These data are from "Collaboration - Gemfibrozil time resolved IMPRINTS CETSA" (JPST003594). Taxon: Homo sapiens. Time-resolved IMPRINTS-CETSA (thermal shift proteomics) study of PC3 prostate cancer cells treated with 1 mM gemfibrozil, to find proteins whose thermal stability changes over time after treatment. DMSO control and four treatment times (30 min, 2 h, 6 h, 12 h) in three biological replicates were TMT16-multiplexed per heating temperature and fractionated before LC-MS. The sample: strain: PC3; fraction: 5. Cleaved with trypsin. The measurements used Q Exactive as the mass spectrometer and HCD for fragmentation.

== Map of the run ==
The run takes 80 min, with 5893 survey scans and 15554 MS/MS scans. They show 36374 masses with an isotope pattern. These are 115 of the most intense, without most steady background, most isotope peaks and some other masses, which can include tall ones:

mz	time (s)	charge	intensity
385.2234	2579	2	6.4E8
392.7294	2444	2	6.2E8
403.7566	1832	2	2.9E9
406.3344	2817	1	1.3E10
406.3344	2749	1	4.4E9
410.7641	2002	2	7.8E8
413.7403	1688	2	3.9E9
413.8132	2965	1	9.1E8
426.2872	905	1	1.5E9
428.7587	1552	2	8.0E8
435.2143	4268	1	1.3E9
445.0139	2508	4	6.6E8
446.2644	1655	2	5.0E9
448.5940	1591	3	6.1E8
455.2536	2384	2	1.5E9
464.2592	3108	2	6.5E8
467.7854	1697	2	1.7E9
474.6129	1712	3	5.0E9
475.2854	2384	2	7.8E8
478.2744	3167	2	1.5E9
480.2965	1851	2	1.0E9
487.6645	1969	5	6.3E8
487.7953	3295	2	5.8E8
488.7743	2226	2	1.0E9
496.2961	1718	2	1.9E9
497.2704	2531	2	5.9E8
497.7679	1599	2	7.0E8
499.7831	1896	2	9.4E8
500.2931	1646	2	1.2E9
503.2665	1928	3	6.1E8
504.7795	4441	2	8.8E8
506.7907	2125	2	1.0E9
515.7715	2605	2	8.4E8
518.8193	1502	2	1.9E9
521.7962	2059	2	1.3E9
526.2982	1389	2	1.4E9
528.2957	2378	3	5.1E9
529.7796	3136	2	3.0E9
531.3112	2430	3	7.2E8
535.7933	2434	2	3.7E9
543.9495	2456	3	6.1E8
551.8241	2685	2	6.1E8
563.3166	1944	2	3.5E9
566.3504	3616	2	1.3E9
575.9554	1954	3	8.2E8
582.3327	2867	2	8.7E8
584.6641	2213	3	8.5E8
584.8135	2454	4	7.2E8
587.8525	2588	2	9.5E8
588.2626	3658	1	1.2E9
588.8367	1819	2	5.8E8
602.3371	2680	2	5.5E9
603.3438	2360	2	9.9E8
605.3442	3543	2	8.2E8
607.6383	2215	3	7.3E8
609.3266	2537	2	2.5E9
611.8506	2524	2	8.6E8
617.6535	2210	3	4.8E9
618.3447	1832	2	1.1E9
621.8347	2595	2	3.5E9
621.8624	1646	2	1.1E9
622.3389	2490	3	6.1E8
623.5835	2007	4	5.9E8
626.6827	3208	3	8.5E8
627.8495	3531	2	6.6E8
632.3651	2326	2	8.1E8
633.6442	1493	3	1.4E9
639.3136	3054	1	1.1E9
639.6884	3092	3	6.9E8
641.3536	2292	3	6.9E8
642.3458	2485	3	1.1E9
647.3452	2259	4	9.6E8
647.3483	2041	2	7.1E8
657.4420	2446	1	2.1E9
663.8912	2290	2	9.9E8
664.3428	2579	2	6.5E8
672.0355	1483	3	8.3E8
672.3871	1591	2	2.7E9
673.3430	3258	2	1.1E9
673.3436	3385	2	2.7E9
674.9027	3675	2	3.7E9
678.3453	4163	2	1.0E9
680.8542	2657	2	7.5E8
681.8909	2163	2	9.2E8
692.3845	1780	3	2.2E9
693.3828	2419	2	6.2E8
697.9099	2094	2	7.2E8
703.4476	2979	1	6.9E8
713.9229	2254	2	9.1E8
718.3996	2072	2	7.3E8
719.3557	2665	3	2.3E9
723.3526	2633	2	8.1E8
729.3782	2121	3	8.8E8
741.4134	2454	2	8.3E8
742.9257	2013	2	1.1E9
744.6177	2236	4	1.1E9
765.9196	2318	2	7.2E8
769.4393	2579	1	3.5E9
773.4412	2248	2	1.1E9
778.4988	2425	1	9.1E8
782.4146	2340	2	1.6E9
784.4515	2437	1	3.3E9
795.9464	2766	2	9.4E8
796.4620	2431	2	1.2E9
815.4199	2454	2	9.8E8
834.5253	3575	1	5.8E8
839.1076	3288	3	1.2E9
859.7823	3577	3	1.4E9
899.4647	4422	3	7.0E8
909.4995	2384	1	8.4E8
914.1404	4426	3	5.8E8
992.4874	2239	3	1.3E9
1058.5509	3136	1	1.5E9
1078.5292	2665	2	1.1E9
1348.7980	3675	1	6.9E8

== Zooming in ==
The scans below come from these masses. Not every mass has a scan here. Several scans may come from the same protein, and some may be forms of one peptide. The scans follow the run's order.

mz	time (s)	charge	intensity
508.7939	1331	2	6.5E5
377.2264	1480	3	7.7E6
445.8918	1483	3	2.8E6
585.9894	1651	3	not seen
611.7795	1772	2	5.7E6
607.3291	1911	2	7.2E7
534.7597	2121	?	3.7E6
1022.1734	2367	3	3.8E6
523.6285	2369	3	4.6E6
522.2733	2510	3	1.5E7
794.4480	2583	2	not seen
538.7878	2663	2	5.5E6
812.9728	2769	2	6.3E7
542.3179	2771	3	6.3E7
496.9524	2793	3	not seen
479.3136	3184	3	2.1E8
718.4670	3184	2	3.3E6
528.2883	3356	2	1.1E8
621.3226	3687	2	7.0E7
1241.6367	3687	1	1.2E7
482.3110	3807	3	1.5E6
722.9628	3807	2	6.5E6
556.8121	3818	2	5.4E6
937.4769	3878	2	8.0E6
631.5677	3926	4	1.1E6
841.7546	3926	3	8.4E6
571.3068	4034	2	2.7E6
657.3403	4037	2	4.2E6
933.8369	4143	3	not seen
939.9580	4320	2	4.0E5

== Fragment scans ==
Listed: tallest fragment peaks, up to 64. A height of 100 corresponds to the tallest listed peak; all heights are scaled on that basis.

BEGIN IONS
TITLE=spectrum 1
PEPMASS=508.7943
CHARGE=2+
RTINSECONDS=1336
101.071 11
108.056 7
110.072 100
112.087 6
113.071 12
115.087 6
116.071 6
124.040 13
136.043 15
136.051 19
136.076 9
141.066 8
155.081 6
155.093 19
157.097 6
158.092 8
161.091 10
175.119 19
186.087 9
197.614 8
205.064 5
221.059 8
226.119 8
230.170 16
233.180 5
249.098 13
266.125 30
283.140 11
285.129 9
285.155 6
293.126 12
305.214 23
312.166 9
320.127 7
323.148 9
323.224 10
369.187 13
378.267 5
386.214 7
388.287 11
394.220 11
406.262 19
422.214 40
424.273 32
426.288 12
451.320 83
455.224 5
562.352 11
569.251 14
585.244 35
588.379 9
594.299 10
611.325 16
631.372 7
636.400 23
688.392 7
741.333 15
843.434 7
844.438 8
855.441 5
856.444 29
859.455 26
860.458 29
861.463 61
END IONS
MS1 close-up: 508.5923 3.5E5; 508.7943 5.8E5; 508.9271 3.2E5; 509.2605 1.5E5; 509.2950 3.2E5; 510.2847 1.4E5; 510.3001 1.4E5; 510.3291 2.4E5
What each peak is:
ion	m/z
y1 +R	175.119
y4 +GPG	386.214
y6 +PQ	611.325
b1 +[TMTpro]-T	406.262
b3 +PQ	631.372
b4 +G	688.392
y1-NH3	158.092
y3-NH3	312.166
y4-NH3	369.187
y6-NH3	594.299
a1	378.267
immonium Q	101.071
immonium R-NH3	112.087
intact tag	305.214
Ranking:
* [TMTpro]-TPQGPGR [85%]
* none of these [15%]

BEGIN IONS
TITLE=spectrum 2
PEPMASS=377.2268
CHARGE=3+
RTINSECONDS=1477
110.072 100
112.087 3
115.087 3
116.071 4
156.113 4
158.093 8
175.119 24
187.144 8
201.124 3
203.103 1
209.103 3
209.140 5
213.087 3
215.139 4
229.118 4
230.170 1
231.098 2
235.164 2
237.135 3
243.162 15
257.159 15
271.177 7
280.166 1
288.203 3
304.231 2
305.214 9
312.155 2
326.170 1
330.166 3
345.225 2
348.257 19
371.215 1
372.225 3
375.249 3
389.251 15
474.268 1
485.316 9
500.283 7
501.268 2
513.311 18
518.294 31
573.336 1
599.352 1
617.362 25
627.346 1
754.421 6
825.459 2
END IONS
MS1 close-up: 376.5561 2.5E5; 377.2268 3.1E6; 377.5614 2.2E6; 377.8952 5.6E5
What each peak is:
ion	m/z
y1 +R	175.119
y2 +L	288.203
y3 +T	389.251
y4 +E	518.294
y5 +V	617.362
y6 +H	754.421
b2 +[TMTpro]-AH	513.311
b2 2+	257.159
b4 2+ +VE	371.215
y1-NH3	158.093
y2-NH3	271.177
y3-NH3	372.225
y4-H2O	500.283
y4-NH3	501.268
y5-H2O	599.352
a1	348.257
a2	485.316
internal TL-CO	187.144
internal VE-CO	201.124
internal ET-CO	203.103
internal HV-CO	209.140
internal ET-H2O	213.087
internal TL	215.139
internal VE	229.118
internal ET	231.098
internal HV	237.135
internal VET-H2O	312.155
internal VET	330.166
immonium H	110.072
immonium R-NH3	112.087
intact tag	305.214
Ranking:
* [TMTpro]-AHVETLR [99%]

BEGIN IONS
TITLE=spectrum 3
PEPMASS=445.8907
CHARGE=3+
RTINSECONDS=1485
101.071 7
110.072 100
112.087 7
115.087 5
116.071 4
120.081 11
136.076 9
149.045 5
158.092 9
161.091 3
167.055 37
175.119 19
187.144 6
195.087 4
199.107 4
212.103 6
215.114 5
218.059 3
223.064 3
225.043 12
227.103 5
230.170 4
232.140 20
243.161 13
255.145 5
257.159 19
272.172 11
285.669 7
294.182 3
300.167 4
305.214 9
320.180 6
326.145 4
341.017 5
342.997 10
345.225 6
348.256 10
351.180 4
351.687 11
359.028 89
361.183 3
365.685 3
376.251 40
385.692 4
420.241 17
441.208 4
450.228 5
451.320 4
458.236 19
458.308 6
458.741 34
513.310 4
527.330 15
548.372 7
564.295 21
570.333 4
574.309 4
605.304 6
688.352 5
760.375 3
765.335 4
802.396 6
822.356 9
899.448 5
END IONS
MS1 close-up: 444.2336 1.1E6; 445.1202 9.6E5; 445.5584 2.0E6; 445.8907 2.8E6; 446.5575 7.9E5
What each peak is:
ion	m/z
y1 +R	175.119
y2 +G	232.140
y3 +E	361.183
y4 +P	458.236
y5 +F	605.304
y6 +C[Carbamidomethyl]	765.335
y7 +G	822.356
b1 +[TMTpro]-A	376.251
b2 +H	513.310
b2 2+	257.159
b3 +G	570.333
b3 2+	285.669
b4 2+ +C[Carbamidomethyl]	365.685
y1-NH3	158.092
y2-NH3	215.114
y4-NH3	441.208
a1	348.256
internal HG	195.087
internal PE-CO	199.107
internal GC[Carbamidomethyl]	218.059
internal PE	227.103
immonium H	110.072
immonium R-NH3	112.087
immonium F	120.081
intact tag	305.214
Ranking:
* [TMTpro]-AHGC[Carbamidomethyl]FPEGR isolated at M+1 [99%]

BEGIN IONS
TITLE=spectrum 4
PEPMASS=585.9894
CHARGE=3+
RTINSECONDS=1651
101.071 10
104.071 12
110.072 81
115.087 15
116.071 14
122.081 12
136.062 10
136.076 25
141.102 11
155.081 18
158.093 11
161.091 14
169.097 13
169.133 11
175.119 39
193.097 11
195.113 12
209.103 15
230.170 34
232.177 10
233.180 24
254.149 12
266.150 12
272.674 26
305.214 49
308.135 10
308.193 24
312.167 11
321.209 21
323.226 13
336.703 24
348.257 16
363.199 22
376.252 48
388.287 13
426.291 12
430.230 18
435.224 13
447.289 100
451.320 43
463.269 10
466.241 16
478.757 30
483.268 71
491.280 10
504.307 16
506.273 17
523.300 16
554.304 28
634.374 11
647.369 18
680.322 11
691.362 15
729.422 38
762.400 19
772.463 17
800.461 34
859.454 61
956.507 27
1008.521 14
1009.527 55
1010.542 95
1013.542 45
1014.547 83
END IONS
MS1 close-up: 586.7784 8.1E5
What each peak is:
ion	m/z
y1 +R	175.119
y5	483.268
y6 +A	554.304
y7 +H	691.362
y8 +A	762.400
y9 +P	859.454
y9 2+	430.230
y10 +P	956.507
y10 2+	478.757
b1 +[TMTpro]-A	376.252
b2 +A	447.289
b6	729.422
b7 +A	800.461
y1-NH3	158.093
y3-NH3	312.167
y5-NH3	466.241
a1	348.257
a7	772.463
internal AP-CO	141.102
internal PG	155.081
internal AP	169.097
internal PP	195.113
internal AH	209.103
internal APP	266.150
immonium H	110.072
intact tag	305.214
Ranking:
* [TMTpro]-AAPAGGAPPAHAPGPGR [99%]

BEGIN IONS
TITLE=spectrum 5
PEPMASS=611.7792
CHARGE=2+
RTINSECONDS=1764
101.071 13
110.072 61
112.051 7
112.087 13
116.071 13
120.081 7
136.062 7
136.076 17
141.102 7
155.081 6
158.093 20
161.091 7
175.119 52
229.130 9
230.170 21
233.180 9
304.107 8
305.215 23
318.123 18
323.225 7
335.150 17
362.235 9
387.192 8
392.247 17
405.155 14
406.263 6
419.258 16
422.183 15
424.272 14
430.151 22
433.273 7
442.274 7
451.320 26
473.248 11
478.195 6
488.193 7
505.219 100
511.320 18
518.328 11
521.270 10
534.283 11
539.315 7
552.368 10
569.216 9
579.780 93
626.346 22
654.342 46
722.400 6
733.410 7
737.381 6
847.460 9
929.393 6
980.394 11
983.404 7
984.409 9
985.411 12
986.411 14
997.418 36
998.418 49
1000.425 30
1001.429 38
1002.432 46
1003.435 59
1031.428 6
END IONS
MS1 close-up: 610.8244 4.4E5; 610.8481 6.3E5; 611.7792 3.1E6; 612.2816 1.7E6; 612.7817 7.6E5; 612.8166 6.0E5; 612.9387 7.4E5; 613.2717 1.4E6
What each peak is:
ion	m/z
y1 +R	175.119
y2 +C[Carbamidomethyl]	335.150
y3 +S	422.183
y4 +M[Oxidation]	569.216
b1 +[TMTpro]-S	392.247
b2 +F	539.315
b3 +D	654.342
y1-NH3	158.093
y2-NH3	318.123
y3-NH3	405.155
y4-CH4SO	505.219
b4-CH4SO	737.381
a2	511.320
a3	626.346
p-CH4SO 2+	579.780
immonium R-NH3	112.087
immonium F	120.081
intact tag	305.215
Ranking:
* [TMTpro]-SFDM[Oxidation]SC[Carbamidomethyl]R [99%]

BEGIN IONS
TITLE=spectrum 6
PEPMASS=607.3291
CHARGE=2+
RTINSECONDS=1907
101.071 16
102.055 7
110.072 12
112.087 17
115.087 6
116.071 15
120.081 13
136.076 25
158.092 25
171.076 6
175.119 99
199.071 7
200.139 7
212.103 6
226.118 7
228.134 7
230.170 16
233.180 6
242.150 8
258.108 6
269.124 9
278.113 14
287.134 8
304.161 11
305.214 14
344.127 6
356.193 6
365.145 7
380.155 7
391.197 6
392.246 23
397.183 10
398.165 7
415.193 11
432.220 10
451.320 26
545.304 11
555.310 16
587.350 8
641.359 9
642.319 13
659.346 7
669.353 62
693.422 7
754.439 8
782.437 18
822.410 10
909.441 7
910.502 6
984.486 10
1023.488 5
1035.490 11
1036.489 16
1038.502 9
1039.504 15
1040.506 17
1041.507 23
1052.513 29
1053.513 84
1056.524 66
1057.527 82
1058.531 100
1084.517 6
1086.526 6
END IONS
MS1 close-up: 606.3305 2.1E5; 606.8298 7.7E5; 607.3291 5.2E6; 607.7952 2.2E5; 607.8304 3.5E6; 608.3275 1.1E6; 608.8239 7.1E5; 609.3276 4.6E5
What each peak is:
ion	m/z
y1 +R	175.119
y2 +E	304.161
y3 +Q	432.220
y4 +L	545.304
y5 +N	659.346
y6 +Y	822.410
b1 +[TMTpro]-S	392.246
b2 +Y	555.310
b3 +N	669.353
b4 +L	782.437
b5 +Q	910.502
y1-NH3	158.092
y2-NH3	287.134
y3-NH3	415.193
y5-NH3	642.319
a3	641.359
a4	754.439
internal NLQ	356.193
internal YNL	391.197
immonium Q	101.071
immonium E	102.055
immonium R-NH3	112.087
immonium Y	136.076
intact tag	305.214
Ranking:
* [TMTpro]-SYNLQER [99%]

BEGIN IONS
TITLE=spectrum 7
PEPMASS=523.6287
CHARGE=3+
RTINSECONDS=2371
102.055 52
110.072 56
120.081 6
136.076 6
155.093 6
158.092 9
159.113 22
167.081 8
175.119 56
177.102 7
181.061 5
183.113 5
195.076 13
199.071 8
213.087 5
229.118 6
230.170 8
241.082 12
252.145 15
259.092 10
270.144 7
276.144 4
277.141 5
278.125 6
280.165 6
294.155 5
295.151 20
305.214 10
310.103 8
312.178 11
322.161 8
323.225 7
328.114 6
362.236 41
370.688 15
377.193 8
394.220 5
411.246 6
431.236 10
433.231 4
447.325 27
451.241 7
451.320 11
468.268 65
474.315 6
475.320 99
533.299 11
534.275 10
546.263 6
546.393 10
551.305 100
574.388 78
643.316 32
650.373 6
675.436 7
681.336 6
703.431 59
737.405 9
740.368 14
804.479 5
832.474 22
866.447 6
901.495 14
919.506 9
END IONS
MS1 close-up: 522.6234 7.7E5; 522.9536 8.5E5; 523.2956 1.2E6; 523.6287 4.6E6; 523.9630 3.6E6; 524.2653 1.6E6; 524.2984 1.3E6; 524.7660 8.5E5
What each peak is:
ion	m/z
y1 +R	175.119
y2 +H	312.178
y3 +V	411.246
y4 +G	468.268
y5 +T[Dehydrated]	551.305
y6 +V	650.373
y7 +S	737.405
y8 +E	866.447
b1 +[TMTpro]-G	362.236
b2 +I	475.320
b3 +V	574.388
b4 +E	703.431
b5 +E	832.474
b6 +S	919.506
y1-NH3	158.092
y2-NH3	295.151
y3-NH3	394.220
y4-NH3	451.241
y5-H2O	533.299
y5-NH3	534.275
b6-H2O	901.495
a2	447.325
a3	546.393
a4	675.436
a5	804.479
internal VT[Dehydrated]	183.113
internal VE	229.118
internal EE-H2O	241.082
internal EE	259.092
internal SVT[Dehydrated]	270.144
internal GVH	294.155
internal T[Dehydrated]GVH	377.193
immonium E	102.055
immonium H	110.072
intact tag	305.214
Ranking:
* [TMTpro]-GIVEESVT[Dehydrated]GVHR [90%]

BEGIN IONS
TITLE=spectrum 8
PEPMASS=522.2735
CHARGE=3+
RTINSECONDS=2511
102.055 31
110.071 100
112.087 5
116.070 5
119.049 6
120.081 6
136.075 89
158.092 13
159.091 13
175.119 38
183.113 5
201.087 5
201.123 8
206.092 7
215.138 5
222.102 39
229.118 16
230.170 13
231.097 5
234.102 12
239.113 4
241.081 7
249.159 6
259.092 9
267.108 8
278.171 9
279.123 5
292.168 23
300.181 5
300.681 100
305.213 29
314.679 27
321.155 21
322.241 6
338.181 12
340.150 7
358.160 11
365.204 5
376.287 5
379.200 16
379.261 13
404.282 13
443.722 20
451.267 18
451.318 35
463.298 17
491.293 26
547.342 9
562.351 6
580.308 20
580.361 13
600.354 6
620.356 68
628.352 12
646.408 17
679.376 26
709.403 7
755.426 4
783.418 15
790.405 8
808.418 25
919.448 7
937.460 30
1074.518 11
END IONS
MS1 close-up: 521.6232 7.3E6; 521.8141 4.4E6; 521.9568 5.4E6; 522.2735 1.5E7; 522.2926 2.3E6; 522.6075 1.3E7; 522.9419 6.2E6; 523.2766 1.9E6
What each peak is:
ion	m/z
y1 +R	175.119
y2 +Y	338.181
y3 +I	451.267
y4 +E	580.308
y5 +V	679.376
y6 +E	808.418
y7 +E	937.460
y8 +H	1074.518
b1 +[TMTpro]-W	491.293
b2 +H	628.352
b2 2+	314.679
b3 2+ +E	379.200
b4 2+ +E	443.722
y1-NH3	158.092
y2-NH3	321.155
y6-H2O	790.405
y7-H2O	919.448
a1	463.298
a2	600.354
internal EV-CO	201.123
internal EV	229.118
internal EE-CO	231.097
internal HE-CO	239.113
internal EE-H2O	241.081
internal EE	259.092
internal HE	267.108
internal EEV-H2O	340.150
internal EEV	358.160
immonium E	102.055
immonium H	110.071
immonium R-NH3	112.087
immonium Y	136.075
immonium W	159.091
intact tag	305.213
Ranking:
* [TMTpro]-WHEEVEIYR [99%]

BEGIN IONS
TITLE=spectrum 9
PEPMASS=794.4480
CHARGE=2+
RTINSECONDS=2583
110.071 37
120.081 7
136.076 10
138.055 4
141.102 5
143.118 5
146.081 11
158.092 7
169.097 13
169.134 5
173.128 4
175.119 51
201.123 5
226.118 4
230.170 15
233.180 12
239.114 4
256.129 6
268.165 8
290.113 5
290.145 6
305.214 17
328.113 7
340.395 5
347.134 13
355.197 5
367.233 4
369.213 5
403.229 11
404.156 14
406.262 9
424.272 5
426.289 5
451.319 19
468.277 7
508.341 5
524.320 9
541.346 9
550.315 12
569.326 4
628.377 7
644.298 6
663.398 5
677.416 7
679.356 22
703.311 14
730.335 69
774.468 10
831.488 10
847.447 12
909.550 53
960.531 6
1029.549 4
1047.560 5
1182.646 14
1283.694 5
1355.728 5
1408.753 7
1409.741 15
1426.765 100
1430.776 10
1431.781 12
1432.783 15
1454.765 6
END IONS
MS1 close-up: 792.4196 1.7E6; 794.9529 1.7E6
What each peak is:
ion	m/z
y1 +R	175.119
y5	541.346
y6 +S	628.377
y9 +PAL	909.550
y12 +GSE	1182.646
b1 +[TMTpro]-T	406.262
b3 +GS	550.315
b4 +E	679.356
b6 +PA	847.447
b7 +L	960.531
b8 +S	1047.560
y1-NH3	158.092
y5-NH3	524.320
b8-H2O	1029.549
internal SPA	256.129
internal PAV	268.165
internal SPAV	355.197
internal PAVV	367.233
internal PALS	369.213
intact tag	305.214
Ranking:
* [TMTpro]-TGSEPALSPAVVR [90%]

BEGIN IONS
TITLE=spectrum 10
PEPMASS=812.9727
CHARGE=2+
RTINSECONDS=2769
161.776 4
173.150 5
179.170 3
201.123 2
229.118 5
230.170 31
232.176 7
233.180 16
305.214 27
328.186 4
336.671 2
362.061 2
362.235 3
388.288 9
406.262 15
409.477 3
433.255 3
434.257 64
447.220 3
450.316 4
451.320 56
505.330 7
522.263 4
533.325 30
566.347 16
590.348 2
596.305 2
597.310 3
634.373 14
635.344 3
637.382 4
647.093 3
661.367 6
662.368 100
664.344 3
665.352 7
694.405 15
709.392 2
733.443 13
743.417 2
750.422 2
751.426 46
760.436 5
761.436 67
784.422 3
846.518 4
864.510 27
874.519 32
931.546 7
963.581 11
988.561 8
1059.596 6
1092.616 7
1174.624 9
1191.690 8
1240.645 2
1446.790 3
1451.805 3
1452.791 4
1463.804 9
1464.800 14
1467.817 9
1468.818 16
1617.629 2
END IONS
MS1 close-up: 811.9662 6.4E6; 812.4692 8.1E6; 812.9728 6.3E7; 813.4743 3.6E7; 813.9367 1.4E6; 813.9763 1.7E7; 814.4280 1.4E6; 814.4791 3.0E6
What each peak is:
ion	m/z
y1 +K[TMTpro]	451.320
y2 +D	566.347
y3 +A	637.382
y4 +G	694.405
y5 +G	751.426
y6 +I	864.510
y7 +V	963.581
y8 +E	1092.616
y9 +V	1191.690
b1 +[TMTpro]-E	434.257
b2 +V	533.325
b3 +E	662.368
b4 +V	761.436
b5 +I	874.519
b6 +G	931.546
b7 +G	988.561
b8 +A	1059.596
b9 +D	1174.624
a1	406.262
a2	505.330
a3	634.373
a4	733.443
internal VE-CO	201.123
internal VE	229.118
internal VEV	328.186
intact tag	305.214
Ranking:
* [TMTpro]-EVEVIGGADK[TMTpro] [99%]

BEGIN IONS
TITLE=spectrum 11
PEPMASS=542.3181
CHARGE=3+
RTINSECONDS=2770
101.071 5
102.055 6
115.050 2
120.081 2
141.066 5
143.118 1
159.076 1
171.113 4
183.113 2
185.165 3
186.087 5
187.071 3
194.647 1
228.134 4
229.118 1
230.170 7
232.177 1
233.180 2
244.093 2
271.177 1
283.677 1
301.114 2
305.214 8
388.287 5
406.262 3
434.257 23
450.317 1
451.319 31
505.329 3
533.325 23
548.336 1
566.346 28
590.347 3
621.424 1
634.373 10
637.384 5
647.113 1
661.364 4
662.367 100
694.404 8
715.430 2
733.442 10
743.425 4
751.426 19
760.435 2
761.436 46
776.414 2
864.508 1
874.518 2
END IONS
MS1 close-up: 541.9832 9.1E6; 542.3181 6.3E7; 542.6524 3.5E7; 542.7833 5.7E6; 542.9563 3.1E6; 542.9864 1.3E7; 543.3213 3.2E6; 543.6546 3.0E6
The same neutral mass as scan 10, at another charge and at about the same time. The peaks in common include scan 10's b4, b5, y1, y2, y3, y4, y5 and y6.
What each peak is:
ion	m/z
y1 +K[TMTpro]	451.319
y2 +D	566.346
y2 2+	283.677
y3 +A	637.384
y4 +G	694.404
y5 +G	751.426
y6 +I	864.508
b1 +[TMTpro]-E	434.257
b2 +V	533.325
b3 +E	662.367
b4 +V	761.436
b5 +I	874.518
y2-H2O	548.336
b4-H2O	743.425
a1	406.262
a2	505.329
a3	634.373
a4	733.442
internal GG	115.050
internal IG-CO	143.118
internal AD-CO	159.076
internal IG	171.113
internal GGA	186.087
internal AD	187.071
internal IGG	228.134
internal VE	229.118
internal GAD	244.093
internal GGAD	301.114
immonium E	102.055
intact tag	305.214
Ranking:
* [TMTpro]-EVEVIGGADK[TMTpro] [99%]

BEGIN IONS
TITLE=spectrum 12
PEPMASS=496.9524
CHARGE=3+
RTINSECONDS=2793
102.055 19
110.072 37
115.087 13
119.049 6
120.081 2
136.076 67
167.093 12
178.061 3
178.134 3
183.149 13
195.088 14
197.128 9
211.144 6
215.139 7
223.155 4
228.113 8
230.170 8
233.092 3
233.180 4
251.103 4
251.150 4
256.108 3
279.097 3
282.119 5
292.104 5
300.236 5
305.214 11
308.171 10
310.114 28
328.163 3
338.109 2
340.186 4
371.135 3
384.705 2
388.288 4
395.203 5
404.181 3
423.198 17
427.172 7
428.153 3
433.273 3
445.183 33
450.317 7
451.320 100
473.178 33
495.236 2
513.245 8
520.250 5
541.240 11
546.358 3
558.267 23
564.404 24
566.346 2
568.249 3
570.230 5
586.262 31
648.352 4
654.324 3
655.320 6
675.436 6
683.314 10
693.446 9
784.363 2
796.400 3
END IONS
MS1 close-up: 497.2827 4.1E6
What each peak is:
ion	m/z
y1 +K[TMTpro]	451.320
y2 +I	564.404
y3 +E	693.446
b2 +YD	279.097
b4 +GH	473.178
b5 +L	586.262
b6 +P	683.314
b7 +I	796.400
y3-H2O	675.436
b5-H2O	568.249
a2	251.103
a4	445.183
a5	558.267
a6	655.320
internal GH-CO	167.093
internal LP-CO	183.149
internal GH	195.088
internal LP	211.144
internal HL-CO	223.155
internal HL	251.150
internal GHL	308.171
internal DGH	310.114
internal PIE	340.186
internal DGHL	423.198
immonium E	102.055
immonium H	110.072
immonium Y	136.076
intact tag	305.214
Ranking:
* YDGHLPIEIK[TMTpro] [99%]

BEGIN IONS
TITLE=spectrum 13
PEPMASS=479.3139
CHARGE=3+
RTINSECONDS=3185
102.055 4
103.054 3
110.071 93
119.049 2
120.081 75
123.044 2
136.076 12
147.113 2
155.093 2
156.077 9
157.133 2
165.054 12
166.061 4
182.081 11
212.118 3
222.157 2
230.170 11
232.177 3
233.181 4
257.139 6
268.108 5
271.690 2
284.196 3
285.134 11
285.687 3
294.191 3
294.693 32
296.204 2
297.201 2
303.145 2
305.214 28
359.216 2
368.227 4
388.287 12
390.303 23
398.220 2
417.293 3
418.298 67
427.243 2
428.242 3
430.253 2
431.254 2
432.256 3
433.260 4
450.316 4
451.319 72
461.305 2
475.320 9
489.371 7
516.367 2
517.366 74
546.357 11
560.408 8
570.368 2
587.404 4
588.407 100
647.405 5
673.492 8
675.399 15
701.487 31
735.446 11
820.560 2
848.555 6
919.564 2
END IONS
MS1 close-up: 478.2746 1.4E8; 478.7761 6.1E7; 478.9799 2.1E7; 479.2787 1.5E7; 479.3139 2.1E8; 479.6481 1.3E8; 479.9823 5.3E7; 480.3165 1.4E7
What each peak is:
ion	m/z
y1 +K[TMTpro]	451.319
y2 2+ +H	294.693
y3 +F	735.446
y3 2+	368.227
y5 +AI	919.564
b1 +[TMTpro]-L	418.298
b2 +V	517.366
b3 +A	588.407
b4 +I	701.487
b5 +F	848.555
y2-H2O	570.368
a1	390.303
a2	489.371
a3	560.408
a4	673.492
a5	820.560
internal FH-CO	257.139
internal VAI	284.196
internal FH	285.134
internal IFH	398.220
immonium H	110.071
immonium F	120.081
intact tag	305.214
Ranking:
* [TMTpro]-LVAIFHK[TMTpro] [98%]

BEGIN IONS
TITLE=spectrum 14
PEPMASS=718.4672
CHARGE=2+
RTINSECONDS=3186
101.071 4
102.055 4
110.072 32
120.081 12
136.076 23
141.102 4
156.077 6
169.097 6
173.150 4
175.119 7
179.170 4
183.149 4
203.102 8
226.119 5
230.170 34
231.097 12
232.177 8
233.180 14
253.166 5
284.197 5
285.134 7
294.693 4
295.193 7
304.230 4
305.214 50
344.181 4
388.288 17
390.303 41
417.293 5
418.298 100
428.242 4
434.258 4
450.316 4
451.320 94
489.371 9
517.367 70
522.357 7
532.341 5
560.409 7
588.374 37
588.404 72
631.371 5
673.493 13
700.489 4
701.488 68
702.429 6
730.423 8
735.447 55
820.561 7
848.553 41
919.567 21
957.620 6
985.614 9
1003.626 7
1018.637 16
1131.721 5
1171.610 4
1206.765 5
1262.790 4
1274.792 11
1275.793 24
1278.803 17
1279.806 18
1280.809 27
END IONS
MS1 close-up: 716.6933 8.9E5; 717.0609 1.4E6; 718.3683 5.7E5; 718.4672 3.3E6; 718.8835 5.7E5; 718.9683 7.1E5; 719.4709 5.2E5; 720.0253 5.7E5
Same neutral mass as scan 13, in a different charge state and at about the same time. Shared peaks include scan 13's b1, b2, b3, b4, b5, y1, y3 and y5.
What each peak is:
ion	m/z
y1 +K[TMTpro]	451.320
y2 +H	588.374
y3 +F	735.447
y5 +AI	919.567
y6 +V	1018.637
b1 +[TMTpro]-L	418.298
b2 +V	517.367
b3 +A	588.404
b4 +I	701.488
b5 +F	848.553
b6 +H	985.614
a1	390.303
a2	489.371
a3	560.409
a4	673.493
a5	820.561
a6	957.620
internal VAI	284.197
internal FH	285.134
immonium H	110.072
immonium F	120.081
intact tag	305.214
Ranking:
* [TMTpro]-LVAIFHK[TMTpro] [98%]

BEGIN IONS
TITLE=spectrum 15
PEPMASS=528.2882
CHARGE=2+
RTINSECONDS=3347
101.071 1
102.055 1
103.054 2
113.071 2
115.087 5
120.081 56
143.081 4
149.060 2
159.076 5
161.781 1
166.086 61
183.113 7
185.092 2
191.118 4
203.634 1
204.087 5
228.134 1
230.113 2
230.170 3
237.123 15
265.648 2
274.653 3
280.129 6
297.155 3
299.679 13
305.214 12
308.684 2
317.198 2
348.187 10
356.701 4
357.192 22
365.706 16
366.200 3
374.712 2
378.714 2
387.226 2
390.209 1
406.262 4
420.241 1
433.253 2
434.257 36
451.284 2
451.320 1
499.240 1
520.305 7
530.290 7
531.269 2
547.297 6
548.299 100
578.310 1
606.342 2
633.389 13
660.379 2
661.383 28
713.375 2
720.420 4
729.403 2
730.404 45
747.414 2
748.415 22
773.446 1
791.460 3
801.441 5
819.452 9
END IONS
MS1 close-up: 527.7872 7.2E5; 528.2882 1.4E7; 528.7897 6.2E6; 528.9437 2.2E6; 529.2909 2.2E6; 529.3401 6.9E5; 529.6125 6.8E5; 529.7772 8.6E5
What each peak is: nothing assigned
Ranking: unassigned

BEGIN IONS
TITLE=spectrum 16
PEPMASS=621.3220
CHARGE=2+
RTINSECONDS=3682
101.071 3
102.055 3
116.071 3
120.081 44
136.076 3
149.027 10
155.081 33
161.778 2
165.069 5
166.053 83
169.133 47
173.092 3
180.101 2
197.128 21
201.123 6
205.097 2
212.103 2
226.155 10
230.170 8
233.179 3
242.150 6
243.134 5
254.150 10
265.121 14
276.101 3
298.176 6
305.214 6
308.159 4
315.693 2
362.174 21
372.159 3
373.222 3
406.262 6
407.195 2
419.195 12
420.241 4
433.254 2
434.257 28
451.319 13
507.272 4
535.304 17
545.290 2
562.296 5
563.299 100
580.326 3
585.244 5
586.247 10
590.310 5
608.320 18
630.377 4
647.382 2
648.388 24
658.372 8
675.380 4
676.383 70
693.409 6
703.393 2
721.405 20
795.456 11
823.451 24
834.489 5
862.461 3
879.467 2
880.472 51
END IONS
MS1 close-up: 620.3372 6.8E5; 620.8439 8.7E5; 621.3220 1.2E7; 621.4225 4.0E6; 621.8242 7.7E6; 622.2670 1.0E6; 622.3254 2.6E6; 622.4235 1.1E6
What each peak is:
ion	m/z
y1 +M[Oxidation]	166.053
y2 +V	265.121
y3 +P	362.174
y4 +G	419.195
b1 +[TMTpro]-E	434.257
b2 +E	563.299
b3 +I	676.383
b4 +F	823.451
b5 +G	880.472
y2-CH4SO	201.123
y3-CH4SO	298.176
b2-H2O	545.290
b3-H2O	658.372
b5-H2O	862.461
a1	406.262
a2	535.304
a3	648.388
a4	795.456
internal GP	155.081
internal PV-CO	169.133
internal PV	197.128
internal FG	205.097
internal EI	243.134
internal GPV	254.150
immonium E	102.055
immonium F	120.081
intact tag	305.214
Ranking:
* [TMTpro]-EEIFGPVM[Oxidation] [99%]

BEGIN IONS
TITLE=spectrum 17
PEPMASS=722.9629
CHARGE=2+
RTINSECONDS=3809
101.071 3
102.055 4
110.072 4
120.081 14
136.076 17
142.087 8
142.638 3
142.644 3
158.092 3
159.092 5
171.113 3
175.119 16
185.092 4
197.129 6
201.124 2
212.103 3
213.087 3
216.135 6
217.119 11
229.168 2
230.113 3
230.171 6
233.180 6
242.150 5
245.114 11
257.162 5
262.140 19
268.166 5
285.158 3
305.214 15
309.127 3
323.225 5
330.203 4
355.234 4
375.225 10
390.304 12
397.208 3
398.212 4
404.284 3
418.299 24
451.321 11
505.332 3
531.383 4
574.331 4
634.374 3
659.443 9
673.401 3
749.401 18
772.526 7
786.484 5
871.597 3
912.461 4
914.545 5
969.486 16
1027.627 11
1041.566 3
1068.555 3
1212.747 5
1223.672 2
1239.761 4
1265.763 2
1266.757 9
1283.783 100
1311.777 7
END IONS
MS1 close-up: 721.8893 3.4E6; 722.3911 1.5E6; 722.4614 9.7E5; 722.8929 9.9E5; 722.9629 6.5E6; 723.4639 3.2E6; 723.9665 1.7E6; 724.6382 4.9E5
What each peak is:
ion	m/z
y1 +R	175.119
y6	574.331
y7 +V	673.401
y8 +L	786.484
y9 +Q	914.545
y10 +L	1027.627
b1 +[TMTpro]-I	418.299
b2 +L	531.383
b3 +Q	659.443
b4 +L	772.526
b5 +V	871.597
y1-NH3	158.092
y2-NH3	257.162
a1	390.304
internal ATG-H2O	212.103
internal ATG	230.113
internal LQL	355.234
immonium Q	101.071
intact tag	305.214
Ranking:
* [TMTpro]-ILQLVATGAVR [99%]

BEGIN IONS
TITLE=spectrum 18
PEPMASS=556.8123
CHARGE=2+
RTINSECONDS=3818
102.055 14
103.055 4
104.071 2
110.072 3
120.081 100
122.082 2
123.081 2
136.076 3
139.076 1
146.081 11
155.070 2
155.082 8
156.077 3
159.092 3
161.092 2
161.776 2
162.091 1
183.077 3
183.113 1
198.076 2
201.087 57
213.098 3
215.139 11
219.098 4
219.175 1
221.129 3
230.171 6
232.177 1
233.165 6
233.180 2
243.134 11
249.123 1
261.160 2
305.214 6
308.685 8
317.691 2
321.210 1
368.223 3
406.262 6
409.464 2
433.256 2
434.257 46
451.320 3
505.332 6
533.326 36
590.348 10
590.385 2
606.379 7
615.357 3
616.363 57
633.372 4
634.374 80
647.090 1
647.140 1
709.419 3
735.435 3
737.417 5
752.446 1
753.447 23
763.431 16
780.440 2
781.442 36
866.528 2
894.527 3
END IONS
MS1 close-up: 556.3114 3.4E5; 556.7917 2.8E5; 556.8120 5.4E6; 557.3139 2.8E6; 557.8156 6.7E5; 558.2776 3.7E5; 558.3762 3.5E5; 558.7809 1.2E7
What each peak is:
ion	m/z
y2 +EA	219.098
b1 +[TMTpro]-E	434.257
b2 +V	533.326
b3 +T	634.374
b4 +F	781.442
b5 +L	894.527
y2-H2O	201.087
b3-H2O	616.363
b4-H2O	763.431
a1	406.262
a2	505.332
a3	606.379
a4	753.447
a5	866.528
internal LE-CO	215.139
internal TF-CO	221.129
internal FL-CO	233.165
internal LE	243.134
internal TF	249.123
internal FL	261.160
immonium E	102.055
immonium F	120.081
intact tag	305.214
Ranking:
* [TMTpro]-EVTFLEA [90%]

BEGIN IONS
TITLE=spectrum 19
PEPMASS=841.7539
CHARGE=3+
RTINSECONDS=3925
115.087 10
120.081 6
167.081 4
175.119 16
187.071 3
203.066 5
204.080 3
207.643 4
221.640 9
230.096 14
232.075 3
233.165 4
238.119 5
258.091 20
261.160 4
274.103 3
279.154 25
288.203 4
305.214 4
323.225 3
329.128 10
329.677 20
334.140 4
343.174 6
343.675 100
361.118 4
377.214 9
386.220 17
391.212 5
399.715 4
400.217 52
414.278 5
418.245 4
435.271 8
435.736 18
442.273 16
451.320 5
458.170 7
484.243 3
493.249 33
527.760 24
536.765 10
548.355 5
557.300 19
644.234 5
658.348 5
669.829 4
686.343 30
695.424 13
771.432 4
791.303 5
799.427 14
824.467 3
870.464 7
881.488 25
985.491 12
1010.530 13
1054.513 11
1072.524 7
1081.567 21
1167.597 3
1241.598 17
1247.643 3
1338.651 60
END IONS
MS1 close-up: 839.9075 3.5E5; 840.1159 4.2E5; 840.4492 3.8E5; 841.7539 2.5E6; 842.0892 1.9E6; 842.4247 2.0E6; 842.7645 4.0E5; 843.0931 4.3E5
What each peak is:
ion	m/z
y1 +R	175.119
y2 +L	288.203
y3 +F	435.271
y4 +I	548.355
y5 +F	695.424
y6 +E	824.467
y7 +G	881.488
y8 +E	1010.530
y9 +A	1081.567
y10 +C[Carbamidomethyl]	1241.598
y11 +P	1338.651
y11 2+	669.829
b1 +[TMTpro]-H	442.273
b1 2+	221.640
b2 +D	557.300
b2 2+	279.154
b3 +E	686.343
b3 2+	343.675
b4 +L	799.427
b4 2+	400.217
b5 +A	870.464
b5 2+	435.736
b6 +D	985.491
b6 2+	493.249
b7 +S	1072.524
b7 2+	536.765
y3-NH3	418.245
b4-H2O 2+	391.212
b6-H2O 2+	484.243
b7-H2O	1054.513
b7-H2O 2+	527.760
b8-H2O	1167.597
a1	414.278
a3	658.348
a4	771.432
internal AD	187.071
internal DS	203.066
internal C[Carbamidomethyl]A-CO	204.080
internal PC[Carbamidomethyl]-CO	230.096
internal C[Carbamidomethyl]A	232.075
internal FI-CO	233.165
internal PC[Carbamidomethyl]	258.091
internal FI	261.160
internal ADS	274.103
internal PC[Carbamidomethyl]A	329.128
internal GEF	334.140
internal C[Carbamidomethyl]AE	361.118
internal PC[Carbamidomethyl]AE	458.170
internal PC[Carbamidomethyl]AEGE	644.234
immonium F	120.081
intact tag	305.214
Ranking:
* [TMTpro]-HDELADSLPC[Carbamidomethyl]AEGEFIFLR [99%]

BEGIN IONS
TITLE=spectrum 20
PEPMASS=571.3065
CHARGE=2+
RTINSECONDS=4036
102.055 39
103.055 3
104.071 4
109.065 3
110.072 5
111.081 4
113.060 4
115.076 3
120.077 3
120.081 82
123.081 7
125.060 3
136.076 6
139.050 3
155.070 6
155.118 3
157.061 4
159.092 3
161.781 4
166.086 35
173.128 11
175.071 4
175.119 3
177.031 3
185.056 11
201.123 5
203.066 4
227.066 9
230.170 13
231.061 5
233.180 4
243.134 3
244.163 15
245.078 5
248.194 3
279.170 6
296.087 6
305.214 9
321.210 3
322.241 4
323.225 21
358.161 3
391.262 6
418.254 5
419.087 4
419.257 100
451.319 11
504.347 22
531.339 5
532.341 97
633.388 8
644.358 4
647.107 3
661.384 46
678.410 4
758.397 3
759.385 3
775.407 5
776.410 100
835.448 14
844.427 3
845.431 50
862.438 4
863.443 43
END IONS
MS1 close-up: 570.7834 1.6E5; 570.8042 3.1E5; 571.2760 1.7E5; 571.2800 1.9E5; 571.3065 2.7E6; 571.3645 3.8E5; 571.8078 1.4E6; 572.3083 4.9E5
What each peak is:
ion	m/z
y1 +F	166.086
y2 +L	279.170
b1 +[TMTpro]-N	419.257
b2 +L	532.341
b3 +E	661.384
b4 +D	776.410
b5 +S	863.443
b3-NH3	644.358
b4-H2O	758.397
b4-NH3	759.385
b5-H2O	845.431
a1	391.262
a2	504.347
a3	633.388
a5	835.448
internal SL-CO	173.128
internal DS-CO	175.071
internal DS-H2O	185.056
internal SL	201.123
internal DS	203.066
internal ED-H2O	227.066
internal LE	243.134
internal ED	245.078
internal LED	358.161
immonium E	102.055
immonium F	120.081
intact tag	305.214
Ranking:
* [TMTpro]-NLEDSLF [98%]

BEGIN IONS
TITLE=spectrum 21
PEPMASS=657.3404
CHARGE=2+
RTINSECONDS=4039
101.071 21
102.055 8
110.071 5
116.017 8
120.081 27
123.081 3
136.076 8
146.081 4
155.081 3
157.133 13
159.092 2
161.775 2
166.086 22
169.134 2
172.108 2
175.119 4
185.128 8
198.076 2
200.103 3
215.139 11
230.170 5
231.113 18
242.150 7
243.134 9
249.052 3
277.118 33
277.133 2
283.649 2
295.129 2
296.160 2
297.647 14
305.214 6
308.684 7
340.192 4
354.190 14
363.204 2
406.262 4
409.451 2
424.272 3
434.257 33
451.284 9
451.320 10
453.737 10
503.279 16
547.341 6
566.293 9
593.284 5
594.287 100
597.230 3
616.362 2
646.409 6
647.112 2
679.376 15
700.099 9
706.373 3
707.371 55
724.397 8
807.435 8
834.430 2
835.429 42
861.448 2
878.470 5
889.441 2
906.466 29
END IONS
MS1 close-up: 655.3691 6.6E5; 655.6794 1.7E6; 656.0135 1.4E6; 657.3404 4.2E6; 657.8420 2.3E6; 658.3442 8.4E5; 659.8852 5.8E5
What each peak is:
ion	m/z
y1 +F	166.086
y2 +E	295.129
b1 +[TMTpro]-E	434.257
b2 +C[Carbamidomethyl]	594.287
b3 +L	707.371
b4 +Q	835.429
b5 +A	906.466
y2-H2O	277.118
b5-NH3	889.441
a1	406.262
a2	566.293
a3	679.376
a4	807.435
a5	878.470
internal AL-CO	157.133
internal QA-CO	172.108
internal AL	185.128
internal QA	200.103
internal LE-CO	215.139
internal LQ	242.150
internal LE	243.134
immonium Q	101.071
immonium E	102.055
immonium F	120.081
intact tag	305.214
Ranking:
* [TMTpro]-EC[Carbamidomethyl]LQALEF [99%]

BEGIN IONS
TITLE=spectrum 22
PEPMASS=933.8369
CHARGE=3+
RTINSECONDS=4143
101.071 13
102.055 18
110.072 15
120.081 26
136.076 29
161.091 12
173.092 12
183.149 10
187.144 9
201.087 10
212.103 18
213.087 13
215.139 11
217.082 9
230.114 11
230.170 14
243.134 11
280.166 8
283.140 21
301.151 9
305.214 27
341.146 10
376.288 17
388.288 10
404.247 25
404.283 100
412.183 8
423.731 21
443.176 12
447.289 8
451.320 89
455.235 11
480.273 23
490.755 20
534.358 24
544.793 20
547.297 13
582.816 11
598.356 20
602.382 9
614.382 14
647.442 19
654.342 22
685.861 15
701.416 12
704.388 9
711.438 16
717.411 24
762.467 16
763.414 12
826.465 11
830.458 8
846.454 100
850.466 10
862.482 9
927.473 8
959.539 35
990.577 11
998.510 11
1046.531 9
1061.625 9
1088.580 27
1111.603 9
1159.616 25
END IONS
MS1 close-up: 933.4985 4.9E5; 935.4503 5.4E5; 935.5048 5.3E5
What each peak is:
ion	m/z
y1 +K[TMTpro]	451.320
y2 +M[Oxidation]	598.356
y3 +L	711.438
y4 +D	826.465
b1 +[TMTpro]-V	404.283
b3 +PT	602.382
b4 +D	717.411
b5 +E	846.454
b6 +I	959.539
b7 +E	1088.580
b8 +A	1159.616
y2-CH4SO	534.358
y3-CH4SO	647.442
y4-CH4SO	762.467
y6-CH4SO	990.577
a1	376.288
internal AQT-H2O	283.140
internal AQT	301.151
internal PTDE	443.176
immonium Q	101.071
immonium E	102.055
intact tag	305.214
Ranking:
* [TMTpro]-VPTDEIEAQTLATADLDLM[Oxidation]K[TMTpro] isolated at M+1 [98%]

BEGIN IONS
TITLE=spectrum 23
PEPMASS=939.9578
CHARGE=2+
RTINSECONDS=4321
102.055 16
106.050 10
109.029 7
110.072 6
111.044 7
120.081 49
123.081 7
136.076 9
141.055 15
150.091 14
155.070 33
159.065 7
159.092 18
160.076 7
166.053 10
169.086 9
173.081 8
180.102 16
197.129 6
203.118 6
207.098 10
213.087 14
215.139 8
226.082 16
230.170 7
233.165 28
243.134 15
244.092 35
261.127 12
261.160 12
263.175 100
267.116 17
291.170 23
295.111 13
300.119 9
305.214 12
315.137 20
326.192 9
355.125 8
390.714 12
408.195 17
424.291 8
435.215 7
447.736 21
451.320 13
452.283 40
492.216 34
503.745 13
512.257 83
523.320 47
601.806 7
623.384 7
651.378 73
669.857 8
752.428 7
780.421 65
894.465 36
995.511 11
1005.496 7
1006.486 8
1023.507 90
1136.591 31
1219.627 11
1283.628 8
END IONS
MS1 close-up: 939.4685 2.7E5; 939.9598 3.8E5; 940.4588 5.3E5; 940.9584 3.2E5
What each peak is:
ion	m/z
y1 +S	106.050
y2 +T	207.098
b1 +[TMTpro]-F	452.283
b2 +A	523.320
b3 +Q	651.378
b4 +E	780.421
b5 +N	894.465
b6 +E	1023.507
b7 +L	1136.591
b8 +M[Oxidation]	1283.628
b6-H2O	1005.496
b6-NH3	1006.486
b8-CH4SO	1219.627
a1	424.291
a3	623.384
a4	752.428
a6	995.511
internal LM[Oxidation]F	408.195
immonium E	102.055
immonium F	120.081
intact tag	305.214
Ranking:
* [TMTpro]-FAQENELM[Oxidation]FLETS [99%]

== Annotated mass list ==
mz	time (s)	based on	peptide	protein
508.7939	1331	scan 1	[TMTpro]-TPQGPGR	SLC4A2
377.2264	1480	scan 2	[TMTpro]-AHVETLR	APOA1 of Bos taurus, a contaminant
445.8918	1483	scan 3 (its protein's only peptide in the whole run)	[TMTpro]-AHGC[Carbamidomethyl]FPEGR isolated at M+1	IRF2BP2 (rests on one peptide)
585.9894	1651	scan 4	[TMTpro]-AAPAGGAPPAHAPGPGR	LAGE3
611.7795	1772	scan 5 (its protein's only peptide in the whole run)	[TMTpro]-SFDM[Oxidation]SC[Carbamidomethyl]R	BRK1 (rests on one peptide)
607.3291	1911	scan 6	[TMTpro]-SYNLQER	SLC4A2
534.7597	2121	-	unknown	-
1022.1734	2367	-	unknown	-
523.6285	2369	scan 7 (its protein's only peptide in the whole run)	[TMTpro]-GIVEESVT[Dehydrated]GVHR	AHCYL1 (or a close relative) (rests on one peptide)
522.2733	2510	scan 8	[TMTpro]-WHEEVEIYR	APOA1 of Bos taurus, a contaminant
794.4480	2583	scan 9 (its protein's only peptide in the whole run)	[TMTpro]-TGSEPALSPAVVR	BCAR3 (rests on one peptide)
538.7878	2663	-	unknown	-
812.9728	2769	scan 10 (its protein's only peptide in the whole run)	[TMTpro]-EVEVIGGADK[TMTpro]	TK1 (rests on one peptide)
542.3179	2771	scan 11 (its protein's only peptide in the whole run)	[TMTpro]-EVEVIGGADK[TMTpro]	TK1 (rests on one peptide)
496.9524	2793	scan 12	YDGHLPIEIK[TMTpro]	NAMPT
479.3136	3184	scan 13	[TMTpro]-LVAIFHK[TMTpro]	S100A6
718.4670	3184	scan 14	[TMTpro]-LVAIFHK[TMTpro]	S100A6
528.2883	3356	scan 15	unknown	-
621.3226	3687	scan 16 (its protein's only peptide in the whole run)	[TMTpro]-EEIFGPVM[Oxidation]	ALDH9A1 (or a close relative) (rests on one peptide)
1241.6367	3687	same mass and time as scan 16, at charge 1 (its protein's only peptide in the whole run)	[TMTpro]-EEIFGPVM[Oxidation]	ALDH9A1 (or a close relative) (rests on one peptide)
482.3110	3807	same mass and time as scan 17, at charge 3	[TMTpro]-ILQLVATGAVR	QARS1
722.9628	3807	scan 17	[TMTpro]-ILQLVATGAVR	QARS1
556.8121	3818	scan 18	[TMTpro]-EVTFLEA	RAB4A (or a close relative)
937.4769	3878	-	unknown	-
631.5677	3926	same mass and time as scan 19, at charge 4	[TMTpro]-HDELADSLPC[Carbamidomethyl]AEGEFIFLR	XRN2
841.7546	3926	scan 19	[TMTpro]-HDELADSLPC[Carbamidomethyl]AEGEFIFLR	XRN2
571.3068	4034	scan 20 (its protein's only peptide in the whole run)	[TMTpro]-NLEDSLF	PALM3 (rests on one peptide)
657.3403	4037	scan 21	[TMTpro]-EC[Carbamidomethyl]LQALEF	PAK2 (or a close relative)
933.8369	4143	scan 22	[TMTpro]-VPTDEIEAQTLATADLDLM[Oxidation]K[TMTpro] isolated at M+1	SLC4A2
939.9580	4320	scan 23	[TMTpro]-FAQENELM[Oxidation]FLETS	RAB4A (or a close relative)

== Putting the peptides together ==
- Scans 1, 6 and 22: 3 peptides of Anion exchange protein 2 (SLC4A2, P04920). These scans cover residues 98-104, 232-238 and 255-274 of its 1241 residues.
- Scans 2 and 8: 2 peptides of Apolipoprotein A-I (APOA1, P15497, Bos taurus), a common contaminant. These scans cover residues 131-139 and 177-183 of its 265 residues.
- Scans 18 and 23: 2 peptides of Ras-related protein Rab-4A (RAB4A, P20338). These scans cover residues 135-141 and 144-156 of its 218 residues. Each could also come from a close relative.